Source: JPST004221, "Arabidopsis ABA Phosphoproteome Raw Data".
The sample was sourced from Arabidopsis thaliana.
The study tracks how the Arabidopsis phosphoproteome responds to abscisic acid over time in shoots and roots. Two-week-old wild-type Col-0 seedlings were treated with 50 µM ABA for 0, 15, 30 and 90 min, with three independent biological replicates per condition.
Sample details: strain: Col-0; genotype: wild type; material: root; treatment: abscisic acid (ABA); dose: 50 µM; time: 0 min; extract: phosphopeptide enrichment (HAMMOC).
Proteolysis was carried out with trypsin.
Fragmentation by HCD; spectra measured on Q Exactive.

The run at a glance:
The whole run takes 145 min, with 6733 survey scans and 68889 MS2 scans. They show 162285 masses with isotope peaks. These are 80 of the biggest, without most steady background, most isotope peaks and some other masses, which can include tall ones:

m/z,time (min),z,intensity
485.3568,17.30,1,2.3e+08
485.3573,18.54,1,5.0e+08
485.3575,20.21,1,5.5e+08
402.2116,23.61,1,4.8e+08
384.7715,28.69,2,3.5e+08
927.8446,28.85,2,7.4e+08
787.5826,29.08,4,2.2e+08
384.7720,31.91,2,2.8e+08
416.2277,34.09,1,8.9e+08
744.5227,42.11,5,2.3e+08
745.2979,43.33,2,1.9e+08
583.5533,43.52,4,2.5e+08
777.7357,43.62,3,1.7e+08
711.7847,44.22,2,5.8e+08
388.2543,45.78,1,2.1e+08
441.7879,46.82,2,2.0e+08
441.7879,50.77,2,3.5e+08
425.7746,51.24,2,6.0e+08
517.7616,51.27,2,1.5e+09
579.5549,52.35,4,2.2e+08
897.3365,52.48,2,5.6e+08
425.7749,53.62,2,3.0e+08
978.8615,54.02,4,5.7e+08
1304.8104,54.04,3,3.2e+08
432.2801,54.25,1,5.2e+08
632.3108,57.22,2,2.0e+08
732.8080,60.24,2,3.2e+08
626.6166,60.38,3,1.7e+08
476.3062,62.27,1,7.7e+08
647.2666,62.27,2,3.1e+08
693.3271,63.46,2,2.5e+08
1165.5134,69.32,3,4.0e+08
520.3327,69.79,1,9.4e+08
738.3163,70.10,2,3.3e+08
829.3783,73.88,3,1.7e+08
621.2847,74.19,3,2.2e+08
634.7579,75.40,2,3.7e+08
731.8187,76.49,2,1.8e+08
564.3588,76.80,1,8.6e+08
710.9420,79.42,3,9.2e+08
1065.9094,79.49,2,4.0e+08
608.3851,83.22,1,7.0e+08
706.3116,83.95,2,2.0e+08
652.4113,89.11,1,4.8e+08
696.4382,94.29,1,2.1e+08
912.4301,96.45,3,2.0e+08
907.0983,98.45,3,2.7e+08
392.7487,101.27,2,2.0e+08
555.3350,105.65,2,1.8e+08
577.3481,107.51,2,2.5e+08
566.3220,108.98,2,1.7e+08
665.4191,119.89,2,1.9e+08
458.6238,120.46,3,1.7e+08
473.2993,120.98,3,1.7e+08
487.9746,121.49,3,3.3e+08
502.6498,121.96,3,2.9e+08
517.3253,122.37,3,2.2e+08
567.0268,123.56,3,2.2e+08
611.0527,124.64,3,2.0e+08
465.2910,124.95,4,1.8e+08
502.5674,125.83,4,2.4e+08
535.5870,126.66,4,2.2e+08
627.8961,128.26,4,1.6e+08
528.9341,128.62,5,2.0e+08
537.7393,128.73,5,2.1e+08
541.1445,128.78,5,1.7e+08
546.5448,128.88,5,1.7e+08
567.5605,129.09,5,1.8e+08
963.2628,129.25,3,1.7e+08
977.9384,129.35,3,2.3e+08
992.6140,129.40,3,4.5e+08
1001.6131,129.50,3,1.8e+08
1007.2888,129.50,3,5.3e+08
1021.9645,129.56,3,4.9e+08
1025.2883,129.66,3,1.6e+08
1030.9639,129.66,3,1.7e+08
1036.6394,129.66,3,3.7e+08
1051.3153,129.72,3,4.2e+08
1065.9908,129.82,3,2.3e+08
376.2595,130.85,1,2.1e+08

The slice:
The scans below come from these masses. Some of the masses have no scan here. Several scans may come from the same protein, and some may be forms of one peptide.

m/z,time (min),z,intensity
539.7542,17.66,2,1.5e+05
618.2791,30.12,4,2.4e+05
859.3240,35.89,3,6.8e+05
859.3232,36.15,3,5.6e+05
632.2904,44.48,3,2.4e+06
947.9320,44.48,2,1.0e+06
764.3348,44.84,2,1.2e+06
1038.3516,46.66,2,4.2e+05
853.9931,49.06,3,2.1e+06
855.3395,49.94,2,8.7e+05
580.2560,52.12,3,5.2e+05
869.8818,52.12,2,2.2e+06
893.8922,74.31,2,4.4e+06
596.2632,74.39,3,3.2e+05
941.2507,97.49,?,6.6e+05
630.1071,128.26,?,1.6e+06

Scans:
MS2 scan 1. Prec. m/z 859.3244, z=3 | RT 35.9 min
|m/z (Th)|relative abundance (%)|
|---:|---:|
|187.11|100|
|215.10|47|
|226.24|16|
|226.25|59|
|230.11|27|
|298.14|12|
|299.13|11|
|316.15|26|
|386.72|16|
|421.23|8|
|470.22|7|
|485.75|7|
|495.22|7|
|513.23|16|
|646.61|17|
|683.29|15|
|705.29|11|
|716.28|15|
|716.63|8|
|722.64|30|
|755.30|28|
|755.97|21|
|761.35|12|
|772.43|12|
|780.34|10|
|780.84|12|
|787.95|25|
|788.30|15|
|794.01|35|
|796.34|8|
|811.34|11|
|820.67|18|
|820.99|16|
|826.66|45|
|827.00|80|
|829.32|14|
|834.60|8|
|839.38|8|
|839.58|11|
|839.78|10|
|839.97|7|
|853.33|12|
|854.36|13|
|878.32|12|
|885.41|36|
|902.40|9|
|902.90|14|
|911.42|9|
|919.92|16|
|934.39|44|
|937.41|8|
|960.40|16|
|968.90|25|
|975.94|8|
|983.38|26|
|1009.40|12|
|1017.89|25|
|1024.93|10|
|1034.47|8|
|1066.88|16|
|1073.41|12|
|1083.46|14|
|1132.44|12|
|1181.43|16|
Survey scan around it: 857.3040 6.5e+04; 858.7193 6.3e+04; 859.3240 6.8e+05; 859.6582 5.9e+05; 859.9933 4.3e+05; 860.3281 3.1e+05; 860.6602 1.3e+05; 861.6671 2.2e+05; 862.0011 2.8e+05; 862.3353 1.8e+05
Best hit: DVTQS(+79.97)PIS(+79.97)EDM(+15.99)EES(+79.97)PRDKEK
Chance of being right: 90%
Identified fragments:
187.11 → a2
215.10 → b2
298.14 → b3-H2O
316.15 → b3
386.72 → y6++
421.23 → y7-H3PO4++
470.22 → y7++
485.75 → y8-H3PO4++
513.23 → b5-H3PO4
772.43 → y6
826.66 → p-H3PO4+++
827.00 → p-H3PO4+++ isotope
829.32 → y13-H3PO4++
853.33 → p-H2O+++
878.32 → y13++
934.39 → y15-H3PO4++
983.38 → y15++
1017.89 → y16-H3PO4++
1066.88 → y16++
1132.44 → y18-H3PO4++
1181.43 → y18++

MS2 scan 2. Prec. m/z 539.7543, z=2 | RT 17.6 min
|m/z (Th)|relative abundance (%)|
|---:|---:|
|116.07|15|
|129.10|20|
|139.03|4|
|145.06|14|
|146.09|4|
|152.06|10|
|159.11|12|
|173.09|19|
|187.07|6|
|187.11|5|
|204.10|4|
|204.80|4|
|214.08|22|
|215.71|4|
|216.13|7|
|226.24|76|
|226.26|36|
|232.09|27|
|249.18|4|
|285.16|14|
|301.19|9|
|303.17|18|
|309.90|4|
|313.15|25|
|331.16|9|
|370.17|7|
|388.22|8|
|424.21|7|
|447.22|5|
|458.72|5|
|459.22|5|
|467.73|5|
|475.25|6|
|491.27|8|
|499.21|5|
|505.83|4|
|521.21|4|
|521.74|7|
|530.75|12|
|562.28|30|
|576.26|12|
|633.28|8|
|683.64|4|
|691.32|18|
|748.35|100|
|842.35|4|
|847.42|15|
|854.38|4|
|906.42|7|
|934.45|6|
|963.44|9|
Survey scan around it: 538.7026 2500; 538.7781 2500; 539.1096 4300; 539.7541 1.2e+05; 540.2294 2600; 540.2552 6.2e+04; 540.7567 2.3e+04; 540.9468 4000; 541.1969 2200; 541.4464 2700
Best hit: unknown

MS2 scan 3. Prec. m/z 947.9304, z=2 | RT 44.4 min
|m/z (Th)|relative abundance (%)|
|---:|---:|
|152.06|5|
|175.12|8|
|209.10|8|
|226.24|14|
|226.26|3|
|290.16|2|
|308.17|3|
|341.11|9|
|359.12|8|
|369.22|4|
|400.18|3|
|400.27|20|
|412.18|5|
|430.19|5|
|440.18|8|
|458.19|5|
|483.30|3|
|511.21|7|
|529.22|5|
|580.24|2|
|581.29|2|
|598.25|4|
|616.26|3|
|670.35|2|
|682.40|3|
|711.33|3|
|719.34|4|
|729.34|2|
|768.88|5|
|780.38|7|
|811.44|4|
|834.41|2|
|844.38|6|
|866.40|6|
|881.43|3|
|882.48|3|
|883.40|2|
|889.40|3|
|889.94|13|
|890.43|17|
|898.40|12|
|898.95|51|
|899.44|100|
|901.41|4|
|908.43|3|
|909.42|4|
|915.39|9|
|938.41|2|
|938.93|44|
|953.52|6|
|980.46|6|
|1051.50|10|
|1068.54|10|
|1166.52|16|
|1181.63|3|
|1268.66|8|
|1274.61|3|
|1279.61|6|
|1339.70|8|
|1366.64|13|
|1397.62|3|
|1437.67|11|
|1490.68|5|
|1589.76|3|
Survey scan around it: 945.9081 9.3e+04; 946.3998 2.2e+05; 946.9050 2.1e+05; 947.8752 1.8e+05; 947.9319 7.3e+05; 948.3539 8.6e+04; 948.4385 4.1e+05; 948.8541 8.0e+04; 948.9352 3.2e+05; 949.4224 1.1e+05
Best hit: EGGDVASLDAAEAQT(+79.97)PKR
Chance of being right: 99%
Identified fragments:
175.12 → y1
341.11 → b4-H2O
359.12 → b4
400.18 → int AEAQ
400.27 → y3
430.19 → a5
440.18 → b5-H2O
458.19 → b5
483.30 → y4-H3PO4
511.21 → b6-H2O
529.22 → b6
598.25 → b7-H2O
616.26 → b7
670.35 → y13-H3PO4++
682.40 → y6-H3PO4
711.33 → b8-H2O
719.34 → y13++
729.34 → b8
768.88 → y14++
780.38 → y6
811.44 → y7-H3PO4
844.38 → b9
882.48 → y8-H3PO4
898.95 → p-H3PO4++
909.42 → y7
938.93 → p-H2O++
953.52 → y9-H3PO4
980.46 → y8
1051.50 → y9
1068.54 → y10-H3PO4
1166.52 → y10
1181.63 → y11-H3PO4
1268.66 → y12-H3PO4
1279.61 → y11
1339.70 → y13-H3PO4
1366.64 → y12
1397.62 → b15-H3PO4
1437.67 → y13

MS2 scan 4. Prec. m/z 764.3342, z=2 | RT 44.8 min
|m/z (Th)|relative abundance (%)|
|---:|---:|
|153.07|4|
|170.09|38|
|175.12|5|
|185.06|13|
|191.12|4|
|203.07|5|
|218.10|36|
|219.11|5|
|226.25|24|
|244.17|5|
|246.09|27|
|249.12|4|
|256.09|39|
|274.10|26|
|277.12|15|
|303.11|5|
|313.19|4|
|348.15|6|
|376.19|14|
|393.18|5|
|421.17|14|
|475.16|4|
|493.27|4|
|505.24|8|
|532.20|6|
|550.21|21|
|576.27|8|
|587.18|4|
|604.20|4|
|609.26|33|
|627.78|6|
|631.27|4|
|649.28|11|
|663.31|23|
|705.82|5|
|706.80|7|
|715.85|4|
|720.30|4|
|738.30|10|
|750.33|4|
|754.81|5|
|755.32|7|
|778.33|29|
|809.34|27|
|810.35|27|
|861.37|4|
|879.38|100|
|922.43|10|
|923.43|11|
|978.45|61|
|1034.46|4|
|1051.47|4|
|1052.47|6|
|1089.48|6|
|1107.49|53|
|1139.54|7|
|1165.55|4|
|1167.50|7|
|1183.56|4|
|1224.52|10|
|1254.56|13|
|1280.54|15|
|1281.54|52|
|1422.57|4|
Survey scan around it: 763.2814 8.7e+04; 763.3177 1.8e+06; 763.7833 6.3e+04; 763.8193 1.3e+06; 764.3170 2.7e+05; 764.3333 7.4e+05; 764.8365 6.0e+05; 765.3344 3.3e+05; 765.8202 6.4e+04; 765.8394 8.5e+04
Best hit: DSAFEVTDSAESNR
Chance of being right: 99%
Identified fragments:
175.12 → y1
185.06 → b2-H2O
191.12 → int AF-CO
203.07 → b2
219.11 → int AF
249.12 → int FE-CO
256.09 → b3-H2O
274.10 → b3
277.12 → int FE
348.15 → int AFE
376.19 → y3
393.18 → a4
421.17 → b4
505.24 → y4
532.20 → b5-H2O
550.21 → b5
576.27 → y5
627.78 → y11++
631.27 → b6-H2O
649.28 → b6
663.31 → y6
750.33 → b7
755.32 → p-H2O++
778.33 → y7
861.37 → y8-H2O
879.38 → y8
978.45 → y9
1089.48 → y10-H2O
1107.49 → y10
1254.56 → y11

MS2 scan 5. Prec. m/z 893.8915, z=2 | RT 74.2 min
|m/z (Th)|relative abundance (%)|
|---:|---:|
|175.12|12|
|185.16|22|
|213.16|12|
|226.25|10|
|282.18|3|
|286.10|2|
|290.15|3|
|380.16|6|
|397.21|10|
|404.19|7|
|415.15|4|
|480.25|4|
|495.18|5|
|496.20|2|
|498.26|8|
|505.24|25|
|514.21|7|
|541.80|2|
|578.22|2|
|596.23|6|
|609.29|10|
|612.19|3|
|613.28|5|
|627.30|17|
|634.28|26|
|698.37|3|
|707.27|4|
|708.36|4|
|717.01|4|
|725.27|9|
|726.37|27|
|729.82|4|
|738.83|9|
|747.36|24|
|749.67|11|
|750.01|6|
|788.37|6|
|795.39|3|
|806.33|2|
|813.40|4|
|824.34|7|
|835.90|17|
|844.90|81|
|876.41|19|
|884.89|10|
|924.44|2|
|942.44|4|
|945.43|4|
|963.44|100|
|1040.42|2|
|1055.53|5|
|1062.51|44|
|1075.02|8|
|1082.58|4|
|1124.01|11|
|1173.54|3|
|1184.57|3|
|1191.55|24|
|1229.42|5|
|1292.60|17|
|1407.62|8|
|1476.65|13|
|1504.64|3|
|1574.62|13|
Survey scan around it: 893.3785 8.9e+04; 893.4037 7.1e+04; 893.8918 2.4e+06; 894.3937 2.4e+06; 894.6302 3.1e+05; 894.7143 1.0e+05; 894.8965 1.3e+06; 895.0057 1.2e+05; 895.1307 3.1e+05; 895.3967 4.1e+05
Best hit: LVS(+79.97)DTEVSELETNDR
Chance of being right: 99%
Identified fragments:
175.12 → y1
185.16 → a2
213.16 → b2
282.18 → b3-H3PO4
290.15 → y2
380.16 → b3
397.21 → b4-H3PO4
404.19 → y3
495.18 → b4
498.26 → b5-H3PO4
505.24 → y4
578.22 → b5-H2O
596.23 → b5
627.30 → b6-H3PO4
634.28 → y5
707.27 → b6-H2O
725.27 → b6
726.37 → b7-H3PO4
738.83 → y13-H3PO4++
747.36 → y6
806.33 → b7-H2O
813.40 → b8-H3PO4
824.34 → b7
844.90 → p-H3PO4++
876.41 → y7
884.89 → p-H2O++
942.44 → b9-H3PO4
945.43 → y8-H2O
963.44 → y8
1040.42 → b9
1055.53 → b10-H3PO4
1062.51 → y9
1173.54 → y10-H2O
1184.57 → b11-H3PO4
1191.55 → y10
1292.60 → y11
1407.62 → y12
1476.65 → y13-H3PO4
1574.62 → y13

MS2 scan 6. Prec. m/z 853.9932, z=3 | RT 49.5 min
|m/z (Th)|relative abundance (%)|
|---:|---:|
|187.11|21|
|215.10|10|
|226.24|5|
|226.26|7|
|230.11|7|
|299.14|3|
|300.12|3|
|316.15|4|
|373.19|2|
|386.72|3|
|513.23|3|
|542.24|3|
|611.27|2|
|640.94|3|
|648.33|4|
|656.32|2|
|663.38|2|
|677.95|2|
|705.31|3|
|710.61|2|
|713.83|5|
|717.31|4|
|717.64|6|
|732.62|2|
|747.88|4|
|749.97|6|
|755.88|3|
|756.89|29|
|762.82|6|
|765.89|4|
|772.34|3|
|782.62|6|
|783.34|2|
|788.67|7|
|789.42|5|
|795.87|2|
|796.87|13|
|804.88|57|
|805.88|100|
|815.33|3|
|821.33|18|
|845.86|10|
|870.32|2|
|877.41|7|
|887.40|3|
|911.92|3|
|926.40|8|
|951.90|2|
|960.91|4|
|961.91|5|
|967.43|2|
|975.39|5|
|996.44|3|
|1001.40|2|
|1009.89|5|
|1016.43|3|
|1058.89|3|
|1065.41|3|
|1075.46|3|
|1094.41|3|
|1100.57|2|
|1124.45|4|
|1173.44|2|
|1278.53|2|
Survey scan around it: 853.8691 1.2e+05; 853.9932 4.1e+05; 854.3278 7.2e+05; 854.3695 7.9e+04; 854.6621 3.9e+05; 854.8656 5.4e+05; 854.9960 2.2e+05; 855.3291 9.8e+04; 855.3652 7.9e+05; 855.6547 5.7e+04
Compared with scan 1, this peptide measures about 15.99 Da lighter. Recurring here: scan 1's b2, b3 and y6++. Shifted by that mass, divided by the ion's charge: scan 1's y13++ to 870.32, y15++ to 975.39, y16++ to 1058.89, y18++ to 1173.44.
Best hit: DVTQS(+79.97)PIS(+79.97)EDMEES(+79.97)PRDKEK
Chance of being right: 90%
Identified fragments:
187.11 → a2
215.10 → b2
316.15 → b3
386.72 → y6++
513.23 → b5-H3PO4
782.62 → y18+++
870.32 → y13++
926.40 → y15-H3PO4++
975.39 → y15++
1009.89 → y16-H3PO4++
1058.89 → y16++
1124.45 → y18-H3PO4++
1173.44 → y18++

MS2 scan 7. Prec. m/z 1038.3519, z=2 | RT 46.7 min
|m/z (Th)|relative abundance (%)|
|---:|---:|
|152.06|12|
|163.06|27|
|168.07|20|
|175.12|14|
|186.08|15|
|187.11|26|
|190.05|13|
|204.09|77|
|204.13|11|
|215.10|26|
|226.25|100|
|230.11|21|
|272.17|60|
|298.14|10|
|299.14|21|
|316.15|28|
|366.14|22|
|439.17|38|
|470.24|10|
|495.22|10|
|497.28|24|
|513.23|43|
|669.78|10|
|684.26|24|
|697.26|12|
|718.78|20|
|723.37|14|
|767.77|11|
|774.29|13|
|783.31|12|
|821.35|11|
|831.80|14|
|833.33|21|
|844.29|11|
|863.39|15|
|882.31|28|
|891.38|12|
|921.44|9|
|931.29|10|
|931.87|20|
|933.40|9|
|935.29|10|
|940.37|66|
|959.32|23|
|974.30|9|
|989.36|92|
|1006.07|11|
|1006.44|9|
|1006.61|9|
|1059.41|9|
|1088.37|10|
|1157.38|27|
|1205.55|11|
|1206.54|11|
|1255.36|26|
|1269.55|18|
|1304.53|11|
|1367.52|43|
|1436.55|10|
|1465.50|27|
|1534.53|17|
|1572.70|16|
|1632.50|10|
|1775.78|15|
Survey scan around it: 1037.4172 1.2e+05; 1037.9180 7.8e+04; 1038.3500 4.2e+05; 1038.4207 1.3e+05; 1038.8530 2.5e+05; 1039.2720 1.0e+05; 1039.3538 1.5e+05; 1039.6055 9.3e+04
Against scan 1, the neutral mass is about 500.26 Da lighter. Shared peaks include scan 1's b2 and b3. Shifted by that mass, divided by the ion's charge: that scan's y6 to 272.17 (y2 here), y18++ to 931.29 (y14++ here).
Best hit: DVTQS(+79.97)PIS(+79.97)EDM(+15.99)EES(+79.97)PR
Chance of being right: 99%
Identified fragments:
175.12 → y1
187.11 → a2
215.10 → b2
230.11 → int TQ
272.17 → y2
298.14 → b3-H2O
316.15 → b3
439.17 → y3
470.24 → y4-H3PO4
513.23 → b5-H3PO4
684.26 → y11-H3PO4++
697.26 → y5
723.37 → b7-H3PO4
767.77 → y12-H3PO4++
821.35 → b7
831.80 → y13-H3PO4++
844.29 → y6
882.31 → y14-H3PO4++
931.29 → y14++
959.32 → y7
989.36 → p-H3PO4++
1088.37 → y8
1157.38 → y9-H3PO4
1255.36 → y9
1367.52 → y11-H3PO4
1465.50 → y11
1534.53 → y12-H3PO4
1632.50 → y12

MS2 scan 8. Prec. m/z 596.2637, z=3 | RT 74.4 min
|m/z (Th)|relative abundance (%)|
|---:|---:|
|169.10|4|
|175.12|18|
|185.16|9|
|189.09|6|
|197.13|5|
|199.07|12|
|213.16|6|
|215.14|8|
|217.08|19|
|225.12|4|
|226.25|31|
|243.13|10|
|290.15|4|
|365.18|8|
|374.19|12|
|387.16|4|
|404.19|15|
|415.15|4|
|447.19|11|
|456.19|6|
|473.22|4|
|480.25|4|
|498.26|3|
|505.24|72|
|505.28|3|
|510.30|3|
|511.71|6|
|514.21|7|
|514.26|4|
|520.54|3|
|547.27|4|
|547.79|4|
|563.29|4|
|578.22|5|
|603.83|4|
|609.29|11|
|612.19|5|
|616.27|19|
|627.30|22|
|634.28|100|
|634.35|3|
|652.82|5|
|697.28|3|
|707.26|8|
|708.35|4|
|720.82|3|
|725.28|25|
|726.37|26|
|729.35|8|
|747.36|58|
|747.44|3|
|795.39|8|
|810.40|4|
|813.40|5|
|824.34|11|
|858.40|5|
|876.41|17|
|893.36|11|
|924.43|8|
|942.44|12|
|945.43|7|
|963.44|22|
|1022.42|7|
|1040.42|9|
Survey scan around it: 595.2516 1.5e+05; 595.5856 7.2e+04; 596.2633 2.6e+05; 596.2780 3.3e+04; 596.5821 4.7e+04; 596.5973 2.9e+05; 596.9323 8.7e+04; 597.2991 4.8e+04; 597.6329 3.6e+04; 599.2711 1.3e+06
Same neutral mass as scan 5, in a different charge state and at about the same time. The peaks in common include scan 5's y1, y2, y3, y4, y5, y6, y7 and y8.
Best hit: LVS(+79.97)DTEVSELETNDR
Chance of being right: 90%
Alternative assignments: LVSDT(+79.97)EVSELETNDR (10%)
Identified fragments (best match):
175.12 → y1
185.16 → a2
189.09 → int DT-CO
199.07 → int DT-H2O
213.16 → b2
215.14 → int EL-CO
217.08 → int DT
225.12 → int EL-H2O
243.13 → int EL
290.15 → y2
365.18 → y6-H2O++
374.19 → y6++
387.16 → y3-NH3
404.19 → y3
473.22 → y8-H2O++
498.26 → b5-H3PO4
505.24 → y4
578.22 → b5-H2O
616.27 → y5-H2O
627.30 → b6-H3PO4
634.28 → y5
697.28 → a6
707.26 → b6-H2O
725.28 → b6
726.37 → b7-H3PO4
729.35 → y6-H2O
747.36 → y6
813.40 → b8-H3PO4
824.34 → b7
858.40 → y7-H2O
876.41 → y7
893.36 → b8-H2O
942.44 → b9-H3PO4
945.43 → y8-H2O
963.44 → y8
1022.42 → b9-H2O
1040.42 → b9

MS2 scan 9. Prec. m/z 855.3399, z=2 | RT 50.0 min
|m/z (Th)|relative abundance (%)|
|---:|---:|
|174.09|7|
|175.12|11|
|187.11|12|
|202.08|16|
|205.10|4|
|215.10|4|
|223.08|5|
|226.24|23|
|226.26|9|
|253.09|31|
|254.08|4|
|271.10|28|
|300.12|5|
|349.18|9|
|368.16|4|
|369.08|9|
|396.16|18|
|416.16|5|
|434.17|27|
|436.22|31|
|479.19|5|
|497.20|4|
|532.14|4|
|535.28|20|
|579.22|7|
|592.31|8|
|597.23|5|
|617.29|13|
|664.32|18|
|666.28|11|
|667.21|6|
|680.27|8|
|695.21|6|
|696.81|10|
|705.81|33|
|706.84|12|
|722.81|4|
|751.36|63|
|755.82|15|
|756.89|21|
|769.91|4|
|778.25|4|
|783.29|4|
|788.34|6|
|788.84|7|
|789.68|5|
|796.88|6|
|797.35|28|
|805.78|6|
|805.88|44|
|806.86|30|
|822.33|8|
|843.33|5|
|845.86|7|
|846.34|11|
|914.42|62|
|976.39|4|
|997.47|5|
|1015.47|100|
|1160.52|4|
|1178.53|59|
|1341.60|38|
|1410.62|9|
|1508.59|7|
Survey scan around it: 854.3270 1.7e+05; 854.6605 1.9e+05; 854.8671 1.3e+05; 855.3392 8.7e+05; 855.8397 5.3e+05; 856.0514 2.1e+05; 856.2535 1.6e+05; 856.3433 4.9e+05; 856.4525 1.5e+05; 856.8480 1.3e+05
Best hit: NSS(+79.97)YYTYSEVSSSR
Chance of being right: 99%
Identified fragments:
174.09 → a2
175.12 → y1
187.11 → int VS
202.08 → b2
271.10 → b3-H3PO4
349.18 → y3
369.08 → b3
434.17 → b4-H3PO4
436.22 → y4
532.14 → b4
535.28 → y5
597.23 → b5-H3PO4
664.32 → y6
667.21 → a5
695.21 → b5
705.81 → y12-H3PO4++
751.36 → y7
778.25 → b6-H2O
846.34 → p-H2O++
914.42 → y8
997.47 → y9-H2O
1015.47 → y9
1160.52 → y10-H2O
1178.53 → y10
1341.60 → y11
1410.62 → y12-H3PO4
1508.59 → y12

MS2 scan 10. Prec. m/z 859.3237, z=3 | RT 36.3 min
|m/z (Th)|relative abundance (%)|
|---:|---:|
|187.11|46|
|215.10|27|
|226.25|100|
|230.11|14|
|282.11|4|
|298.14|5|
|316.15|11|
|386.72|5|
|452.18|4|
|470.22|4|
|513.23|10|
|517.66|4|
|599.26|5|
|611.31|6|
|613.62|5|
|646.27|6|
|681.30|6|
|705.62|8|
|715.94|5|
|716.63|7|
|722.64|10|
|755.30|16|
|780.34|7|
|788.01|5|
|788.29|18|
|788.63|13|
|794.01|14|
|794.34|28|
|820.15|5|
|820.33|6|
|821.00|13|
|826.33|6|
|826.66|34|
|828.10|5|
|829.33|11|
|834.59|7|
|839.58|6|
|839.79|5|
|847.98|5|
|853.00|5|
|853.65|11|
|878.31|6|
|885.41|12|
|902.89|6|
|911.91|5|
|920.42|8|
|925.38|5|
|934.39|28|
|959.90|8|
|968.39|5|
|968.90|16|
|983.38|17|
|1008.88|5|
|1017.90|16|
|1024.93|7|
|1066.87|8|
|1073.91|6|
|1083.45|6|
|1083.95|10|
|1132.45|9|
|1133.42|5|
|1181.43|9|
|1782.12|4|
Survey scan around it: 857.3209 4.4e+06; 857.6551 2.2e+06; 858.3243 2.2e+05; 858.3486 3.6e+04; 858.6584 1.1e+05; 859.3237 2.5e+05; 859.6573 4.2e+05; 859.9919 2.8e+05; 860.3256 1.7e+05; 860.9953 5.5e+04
Same precursor as scan 1 and at about the same time. The peaks in common include scan 1's b2, b3, y6++, y7++, y13++, y15++, y16++ and y18++.
Best hit: DVTQS(+79.97)PIS(+79.97)EDM(+15.99)EES(+79.97)PRDKEK
Chance of being right: 90%
Identified fragments:
187.11 → a2
215.10 → b2
298.14 → b3-H2O
316.15 → b3
386.72 → y6++
470.22 → y7++
513.23 → b5-H3PO4
599.26 → y9++
681.30 → y11-H3PO4++
826.66 → p-H3PO4+++
829.33 → y13-H3PO4++
878.31 → y13++
934.39 → y15-H3PO4++
983.38 → y15++
1017.90 → y16-H3PO4++
1066.87 → y16++
1132.45 → y18-H3PO4++
1181.43 → y18++

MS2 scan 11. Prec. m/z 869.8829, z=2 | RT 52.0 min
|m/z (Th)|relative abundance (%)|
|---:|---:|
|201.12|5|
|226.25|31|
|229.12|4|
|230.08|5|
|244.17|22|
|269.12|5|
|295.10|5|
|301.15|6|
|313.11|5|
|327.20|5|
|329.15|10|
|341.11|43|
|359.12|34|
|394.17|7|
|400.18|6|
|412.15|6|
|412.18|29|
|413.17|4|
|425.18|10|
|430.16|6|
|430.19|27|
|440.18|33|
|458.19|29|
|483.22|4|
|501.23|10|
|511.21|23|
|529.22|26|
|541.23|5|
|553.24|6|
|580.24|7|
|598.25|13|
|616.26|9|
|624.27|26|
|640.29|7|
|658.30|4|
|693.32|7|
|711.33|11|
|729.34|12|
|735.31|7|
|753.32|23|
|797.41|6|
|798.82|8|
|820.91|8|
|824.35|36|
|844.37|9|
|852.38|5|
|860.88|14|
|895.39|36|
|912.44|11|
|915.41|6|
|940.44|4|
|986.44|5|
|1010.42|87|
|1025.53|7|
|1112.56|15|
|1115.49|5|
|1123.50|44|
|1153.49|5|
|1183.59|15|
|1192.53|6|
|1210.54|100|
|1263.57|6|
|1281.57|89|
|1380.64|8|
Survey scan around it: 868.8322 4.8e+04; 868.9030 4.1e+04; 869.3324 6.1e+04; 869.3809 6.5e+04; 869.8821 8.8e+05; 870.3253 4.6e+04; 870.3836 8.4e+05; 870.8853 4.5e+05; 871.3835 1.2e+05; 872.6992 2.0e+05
Relative to scan 3, the neutral mass is about 156.10 Da lighter. Recurring here: scan 3's b4, b5, b6, b7, b8 and b9. Shifted by that mass: that scan's y3 to 244.17 (y2 here), y6 to 624.27 (y5 here), y7 to 753.32 (y6 here), y8 to 824.35 (y7 here), y9 to 895.39 (y8 here).
Best hit: EGGDVASLDAAEAQT(+79.97)PK
Chance of being right: 99%
Identified fragments:
201.12 → int SL
229.12 → int LD
230.08 → int GGD
244.17 → y2
327.20 → y3-H3PO4
329.15 → int EAQ
341.11 → b4-H2O
359.12 → b4
400.18 → int AEAQ
425.18 → y3
430.19 → a5
440.18 → b5-H2O
458.19 → b5
501.23 → a6
511.21 → b6-H2O
529.22 → b6
553.24 → y4
598.25 → b7-H2O
616.26 → b7
624.27 → y5
711.33 → b8-H2O
729.34 → b8
735.31 → y6-H2O
753.32 → y6
797.41 → y8-H3PO4
824.35 → y7
844.37 → b9
860.88 → p-H2O++
895.39 → y8
912.44 → y9-H3PO4
915.41 → b10
986.44 → b11
1010.42 → y9
1025.53 → y10-H3PO4
1112.56 → y11-H3PO4
1115.49 → b12
1123.50 → y10
1183.59 → y12-H3PO4
1192.53 → y11-H2O
1210.54 → y11
1263.57 → y12-H2O
1281.57 → y12
1380.64 → y13

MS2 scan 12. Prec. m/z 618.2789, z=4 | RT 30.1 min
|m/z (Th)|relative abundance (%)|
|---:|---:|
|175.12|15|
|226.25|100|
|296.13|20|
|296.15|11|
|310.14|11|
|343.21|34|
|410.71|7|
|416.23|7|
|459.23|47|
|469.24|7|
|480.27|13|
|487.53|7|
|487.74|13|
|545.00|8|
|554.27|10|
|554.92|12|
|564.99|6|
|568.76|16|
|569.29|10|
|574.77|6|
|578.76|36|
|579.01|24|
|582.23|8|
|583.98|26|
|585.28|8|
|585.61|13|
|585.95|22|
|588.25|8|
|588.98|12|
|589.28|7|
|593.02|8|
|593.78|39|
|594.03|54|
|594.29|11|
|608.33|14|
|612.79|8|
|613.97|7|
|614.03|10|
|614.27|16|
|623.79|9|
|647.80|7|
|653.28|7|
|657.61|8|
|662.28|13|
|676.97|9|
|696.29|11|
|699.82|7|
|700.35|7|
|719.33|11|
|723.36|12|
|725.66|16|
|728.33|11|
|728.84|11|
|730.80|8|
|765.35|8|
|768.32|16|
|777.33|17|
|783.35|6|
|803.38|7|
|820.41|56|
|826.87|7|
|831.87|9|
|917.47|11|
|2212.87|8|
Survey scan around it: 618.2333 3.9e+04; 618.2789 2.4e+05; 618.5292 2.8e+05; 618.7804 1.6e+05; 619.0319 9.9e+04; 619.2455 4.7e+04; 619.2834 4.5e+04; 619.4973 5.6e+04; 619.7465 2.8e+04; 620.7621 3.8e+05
Best hit: TGHFTRPS(+79.97)AASESSGPPDQHPAR
Chance of being right: 85%
Alternative assignments: TGHFTRPSAAS(+79.97)ESSGPPDQHPAR (5%); TGHFT(+79.97)RPSAASESSGPPDQHPAR (5%)
Identified fragments (best match):
175.12 → y1
296.13 → b3
296.15 → y5-NH3++
310.14 → int PPD
343.21 → y3
410.71 → y7++
459.23 → y8++
469.24 → b9-H3PO4++
480.27 → y4
487.74 → y9++
574.77 → y11++
578.76 → y21++++
579.01 → y21++++ isotope
588.25 → b11-H2O++
593.02 → y22++++
593.78 → p-H3PO4++++
594.03 → p-H3PO4++++ isotope
608.33 → y5
612.79 → b12-H3PO4++
614.03 → p-NH3++++
653.28 → b12-NH3++
696.29 → b13-H2O++
699.82 → b14-H3PO4++
700.35 → b6
723.36 → y6
725.66 → y20+++
728.33 → b15-H3PO4++
728.84 → b15-H3PO4++ isotope
768.32 → b15-H2O++
777.33 → b15++
803.38 → y7-NH3
820.41 → y7
917.47 → y8

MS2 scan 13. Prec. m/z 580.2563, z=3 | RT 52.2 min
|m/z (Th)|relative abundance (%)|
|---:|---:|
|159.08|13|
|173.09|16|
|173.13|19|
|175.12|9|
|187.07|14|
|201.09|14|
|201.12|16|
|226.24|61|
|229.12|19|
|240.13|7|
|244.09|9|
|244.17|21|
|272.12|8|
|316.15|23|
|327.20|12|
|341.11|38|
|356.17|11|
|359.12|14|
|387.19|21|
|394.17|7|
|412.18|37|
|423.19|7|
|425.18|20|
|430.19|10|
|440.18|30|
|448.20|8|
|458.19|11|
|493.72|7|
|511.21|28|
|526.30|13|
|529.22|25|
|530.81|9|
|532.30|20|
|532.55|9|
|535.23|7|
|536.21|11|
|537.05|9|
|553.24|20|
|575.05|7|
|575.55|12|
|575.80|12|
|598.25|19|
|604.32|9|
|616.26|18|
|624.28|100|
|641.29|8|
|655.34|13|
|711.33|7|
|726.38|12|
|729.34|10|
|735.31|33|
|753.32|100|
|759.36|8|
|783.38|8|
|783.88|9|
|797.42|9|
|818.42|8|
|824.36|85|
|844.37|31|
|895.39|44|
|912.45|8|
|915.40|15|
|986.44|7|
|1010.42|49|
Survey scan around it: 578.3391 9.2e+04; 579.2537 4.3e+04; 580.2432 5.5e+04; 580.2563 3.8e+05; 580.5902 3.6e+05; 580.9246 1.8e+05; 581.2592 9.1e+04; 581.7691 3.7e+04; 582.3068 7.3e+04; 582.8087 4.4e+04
Same neutral mass as scan 11, at another charge and at about the same time. Shared peaks include scan 11's y2, y3, y4, y5, y6, y7, y8 and y9.
Best hit: EGGDVASLDAAEAQT(+79.97)PK
Chance of being right: 99%
Identified fragments:
159.08 → a2
173.09 → int AE-CO
173.13 → int SL-CO
187.07 → b2
201.09 → int AE
201.12 → int SL
229.12 → int LD
244.09 → b3
244.17 → y2
272.12 → int GDV
316.15 → int SLD
327.20 → y3-H3PO4
341.11 → b4-H2O
359.12 → b4
387.19 → int ASLD
425.18 → y3
430.19 → a5
440.18 → b5-H2O
448.20 → y8++
458.19 → b5
511.21 → b6-H2O
526.30 → y5-H3PO4
529.22 → b6
535.23 → y4-H2O
536.21 → y4-NH3
553.24 → y4
598.25 → b7-H2O
616.26 → b7
624.28 → y5
641.29 → y12++
655.34 → y6-H3PO4
711.33 → b8-H2O
726.38 → y7-H3PO4
729.34 → b8
735.31 → y6-H2O
753.32 → y6
797.42 → y8-H3PO4
824.36 → y7
844.37 → b9
895.39 → y8
912.45 → y9-H3PO4
915.40 → b10
986.44 → b11
1010.42 → y9

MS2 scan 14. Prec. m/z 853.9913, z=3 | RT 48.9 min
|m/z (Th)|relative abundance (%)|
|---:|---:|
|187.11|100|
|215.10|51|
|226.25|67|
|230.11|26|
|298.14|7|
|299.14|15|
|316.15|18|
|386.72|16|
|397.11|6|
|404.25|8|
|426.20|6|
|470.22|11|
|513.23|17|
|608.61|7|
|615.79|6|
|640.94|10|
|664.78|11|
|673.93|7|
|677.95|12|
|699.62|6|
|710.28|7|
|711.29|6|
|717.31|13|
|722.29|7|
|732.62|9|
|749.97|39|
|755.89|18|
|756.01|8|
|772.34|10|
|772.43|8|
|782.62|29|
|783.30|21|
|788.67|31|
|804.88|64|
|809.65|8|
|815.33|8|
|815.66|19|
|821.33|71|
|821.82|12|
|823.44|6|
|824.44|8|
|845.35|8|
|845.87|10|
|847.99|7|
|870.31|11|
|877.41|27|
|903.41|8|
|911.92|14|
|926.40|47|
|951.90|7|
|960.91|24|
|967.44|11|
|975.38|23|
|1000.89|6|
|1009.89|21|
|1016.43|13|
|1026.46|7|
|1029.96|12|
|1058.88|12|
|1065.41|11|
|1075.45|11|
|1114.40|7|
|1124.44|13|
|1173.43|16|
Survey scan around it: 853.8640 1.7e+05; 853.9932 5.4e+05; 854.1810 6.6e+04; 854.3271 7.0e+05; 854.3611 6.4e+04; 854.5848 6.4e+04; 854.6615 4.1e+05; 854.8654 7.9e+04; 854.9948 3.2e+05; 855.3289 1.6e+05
The same precursor as scan 6. Recurring here: scan 6's b2, b3, y6++, y13++, y15++, y16++, y18++ and y18+++.
Best hit: DVTQS(+79.97)PIS(+79.97)EDMEES(+79.97)PRDKEK
Chance of being right: 99%
Identified fragments:
187.11 → a2
215.10 → b2
230.11 → int TQ
298.14 → b3-H2O
316.15 → b3
386.72 → y6++
397.11 → int TQS(+79.97)
404.25 → y3
426.20 → b4-H2O
470.22 → y7++
513.23 → b5-H3PO4
615.79 → y10-H3PO4++
664.78 → y10++
722.29 → y11++
772.43 → y6
782.62 → y18+++
847.99 → p-H2O+++
870.31 → y13++
926.40 → y15-H3PO4++
975.38 → y15++
1009.89 → y16-H3PO4++
1058.88 → y16++
1114.40 → y17-NH3++
1124.44 → y18-H3PO4++
1173.43 → y18++

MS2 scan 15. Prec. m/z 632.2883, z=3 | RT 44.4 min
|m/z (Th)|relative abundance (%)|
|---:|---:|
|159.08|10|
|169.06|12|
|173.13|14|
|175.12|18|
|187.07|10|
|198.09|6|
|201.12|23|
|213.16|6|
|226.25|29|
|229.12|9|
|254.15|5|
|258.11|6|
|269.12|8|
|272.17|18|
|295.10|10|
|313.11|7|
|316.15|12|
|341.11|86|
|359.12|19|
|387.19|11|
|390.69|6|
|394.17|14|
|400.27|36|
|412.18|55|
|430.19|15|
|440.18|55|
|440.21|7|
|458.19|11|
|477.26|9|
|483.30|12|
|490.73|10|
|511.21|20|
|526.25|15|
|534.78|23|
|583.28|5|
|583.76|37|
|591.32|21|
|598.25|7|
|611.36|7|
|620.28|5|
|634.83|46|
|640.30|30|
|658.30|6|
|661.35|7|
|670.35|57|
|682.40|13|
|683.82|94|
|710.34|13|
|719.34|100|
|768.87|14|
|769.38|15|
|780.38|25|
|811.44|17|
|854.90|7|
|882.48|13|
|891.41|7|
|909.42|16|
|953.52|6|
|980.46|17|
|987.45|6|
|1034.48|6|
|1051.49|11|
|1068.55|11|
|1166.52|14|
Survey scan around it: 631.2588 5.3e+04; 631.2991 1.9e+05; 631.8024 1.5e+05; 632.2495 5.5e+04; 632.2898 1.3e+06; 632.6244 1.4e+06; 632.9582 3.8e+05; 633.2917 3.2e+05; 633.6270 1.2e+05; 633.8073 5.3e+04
Same neutral mass as scan 3, in a different charge state and at about the same time. Recurring here: scan 3's y3, y6, y7, y8, y9, y10, y13++ and y14++.
Best hit: EGGDVASLDAAEAQT(+79.97)PKR
Chance of being right: 99%
Identified fragments:
159.08 → a2
169.06 → b2-H2O
173.13 → int SL-CO
175.12 → y1
187.07 → b2
201.12 → int SL
229.12 → int LD
258.11 → int DAA
316.15 → int SLD
341.11 → b4-H2O
359.12 → b4
387.19 → int ASLD
390.69 → y6++
400.27 → y3
430.19 → a5
440.18 → b5-H2O
458.19 → b5
477.26 → y9-H3PO4++
483.30 → y4-H3PO4
490.73 → y8++
511.21 → b6-H2O
526.25 → y9++
534.78 → y10-H3PO4++
583.76 → y10++
591.32 → y11-H3PO4++
598.25 → b7-H2O
611.36 → y5-H3PO4
634.83 → y12-H3PO4++
640.30 → y11++
670.35 → y13-H3PO4++
682.40 → y6-H3PO4
683.82 → y12++
710.34 → y13-H2O++
719.34 → y13++
768.87 → y14++
769.38 → y14++ isotope
780.38 → y6
811.44 → y7-H3PO4
854.90 → y16++
882.48 → y8-H3PO4
891.41 → y7-H2O
909.42 → y7
953.52 → y9-H3PO4
980.46 → y8
1051.49 → y9
1068.55 → y10-H3PO4
1166.52 → y10

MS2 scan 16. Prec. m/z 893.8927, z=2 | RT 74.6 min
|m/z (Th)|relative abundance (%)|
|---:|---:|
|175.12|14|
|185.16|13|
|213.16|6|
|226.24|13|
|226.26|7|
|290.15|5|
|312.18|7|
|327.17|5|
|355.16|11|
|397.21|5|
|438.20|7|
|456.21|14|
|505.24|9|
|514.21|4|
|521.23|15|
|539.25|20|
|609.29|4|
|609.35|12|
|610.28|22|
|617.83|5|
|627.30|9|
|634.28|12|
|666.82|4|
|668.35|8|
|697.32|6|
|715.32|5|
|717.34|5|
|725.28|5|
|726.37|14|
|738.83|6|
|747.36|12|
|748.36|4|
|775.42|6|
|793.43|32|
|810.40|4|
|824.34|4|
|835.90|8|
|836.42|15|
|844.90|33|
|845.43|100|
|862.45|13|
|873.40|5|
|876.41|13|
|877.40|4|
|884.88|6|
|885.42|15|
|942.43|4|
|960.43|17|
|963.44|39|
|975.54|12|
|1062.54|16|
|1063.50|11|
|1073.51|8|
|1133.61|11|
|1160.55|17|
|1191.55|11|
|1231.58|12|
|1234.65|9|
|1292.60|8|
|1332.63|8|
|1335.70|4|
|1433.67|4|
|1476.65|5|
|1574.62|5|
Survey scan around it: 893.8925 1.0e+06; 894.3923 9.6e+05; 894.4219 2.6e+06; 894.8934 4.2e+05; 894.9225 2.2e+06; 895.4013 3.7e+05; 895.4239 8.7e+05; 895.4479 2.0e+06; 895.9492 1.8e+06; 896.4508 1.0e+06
The same neutral mass as scan 8, in a different charge state and at about the same time. Recurring here: that scan's b7, y1, y2, y4, y5, y6, y7 and y8.
Best hit: LVS(+79.97)DTEVSELETNDR
Chance of being right: 95%
Alternative assignments: LVSDT(+79.97)EVSELETNDR (5%)
Identified fragments (best match):
175.12 → y1
185.16 → a2
213.16 → b2
290.15 → y2
397.21 → b4-H3PO4
505.24 → y4
627.30 → b6-H3PO4
634.28 → y5
725.28 → b6
726.37 → b7-H3PO4
738.83 → y13-H3PO4++
747.36 → y6
824.34 → b7
844.90 → p-H3PO4++
876.41 → y7
884.88 → p-H2O++
963.44 → y8
1191.55 → y10
1292.60 → y11
1476.65 → y13-H3PO4
1574.62 → y13

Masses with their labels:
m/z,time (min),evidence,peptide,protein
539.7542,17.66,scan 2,no label,-
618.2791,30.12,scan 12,TGHFTRPS(+79.97)AASESSGPPDQHPAR (site uncertain),Pesticidal crystal cry8Ba protein (F4JQZ7)
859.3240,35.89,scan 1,DVTQS(+79.97)PIS(+79.97)EDM(+15.99)EES(+79.97)PRDKEK,SMU2
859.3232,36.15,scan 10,DVTQS(+79.97)PIS(+79.97)EDM(+15.99)EES(+79.97)PRDKEK,SMU2
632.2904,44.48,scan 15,EGGDVASLDAAEAQT(+79.97)PKR,SMU2
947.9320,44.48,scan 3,EGGDVASLDAAEAQT(+79.97)PKR,SMU2
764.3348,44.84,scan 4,DSAFEVTDSAESNR,FTSH11
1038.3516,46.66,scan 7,DVTQS(+79.97)PIS(+79.97)EDM(+15.99)EES(+79.97)PR,SMU2
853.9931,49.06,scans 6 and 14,DVTQS(+79.97)PIS(+79.97)EDMEES(+79.97)PRDKEK,SMU2
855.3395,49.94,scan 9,NSS(+79.97)YYTYSEVSSSR,Pesticidal crystal cry8Ba protein (F4JQZ7)
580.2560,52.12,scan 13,EGGDVASLDAAEAQT(+79.97)PK,SMU2
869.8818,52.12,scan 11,EGGDVASLDAAEAQT(+79.97)PK,SMU2
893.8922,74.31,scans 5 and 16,LVS(+79.97)DTEVSELETNDR,FTSH11
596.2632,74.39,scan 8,LVS(+79.97)DTEVSELETNDR (site uncertain),FTSH11
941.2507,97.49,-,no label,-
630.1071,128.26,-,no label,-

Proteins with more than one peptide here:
- Scans 1, 3, 6, 7, 10, 11, 13, 14 and 15: 4 peptides of Suppressor of mec-8 and unc-52 protein homolog 2 (SMU2, O48713). These scans cover residues 307-326 and 565-582 of its 585 residues.
- Scans 4, 5, 8 and 16: 2 peptides of ATP-dependent zinc metalloprotease FTSH 11, chloroplastic/mitochondrial (FTSH11, Q9FGM0). These scans cover residues 77-105 of its 806 residues.
- Scans 9 and 12: 2 peptides of Pesticidal crystal cry8Ba protein (At4g24610, F4JQZ7). These scans cover residues 72-85 and 206-228 of its 1155 residues.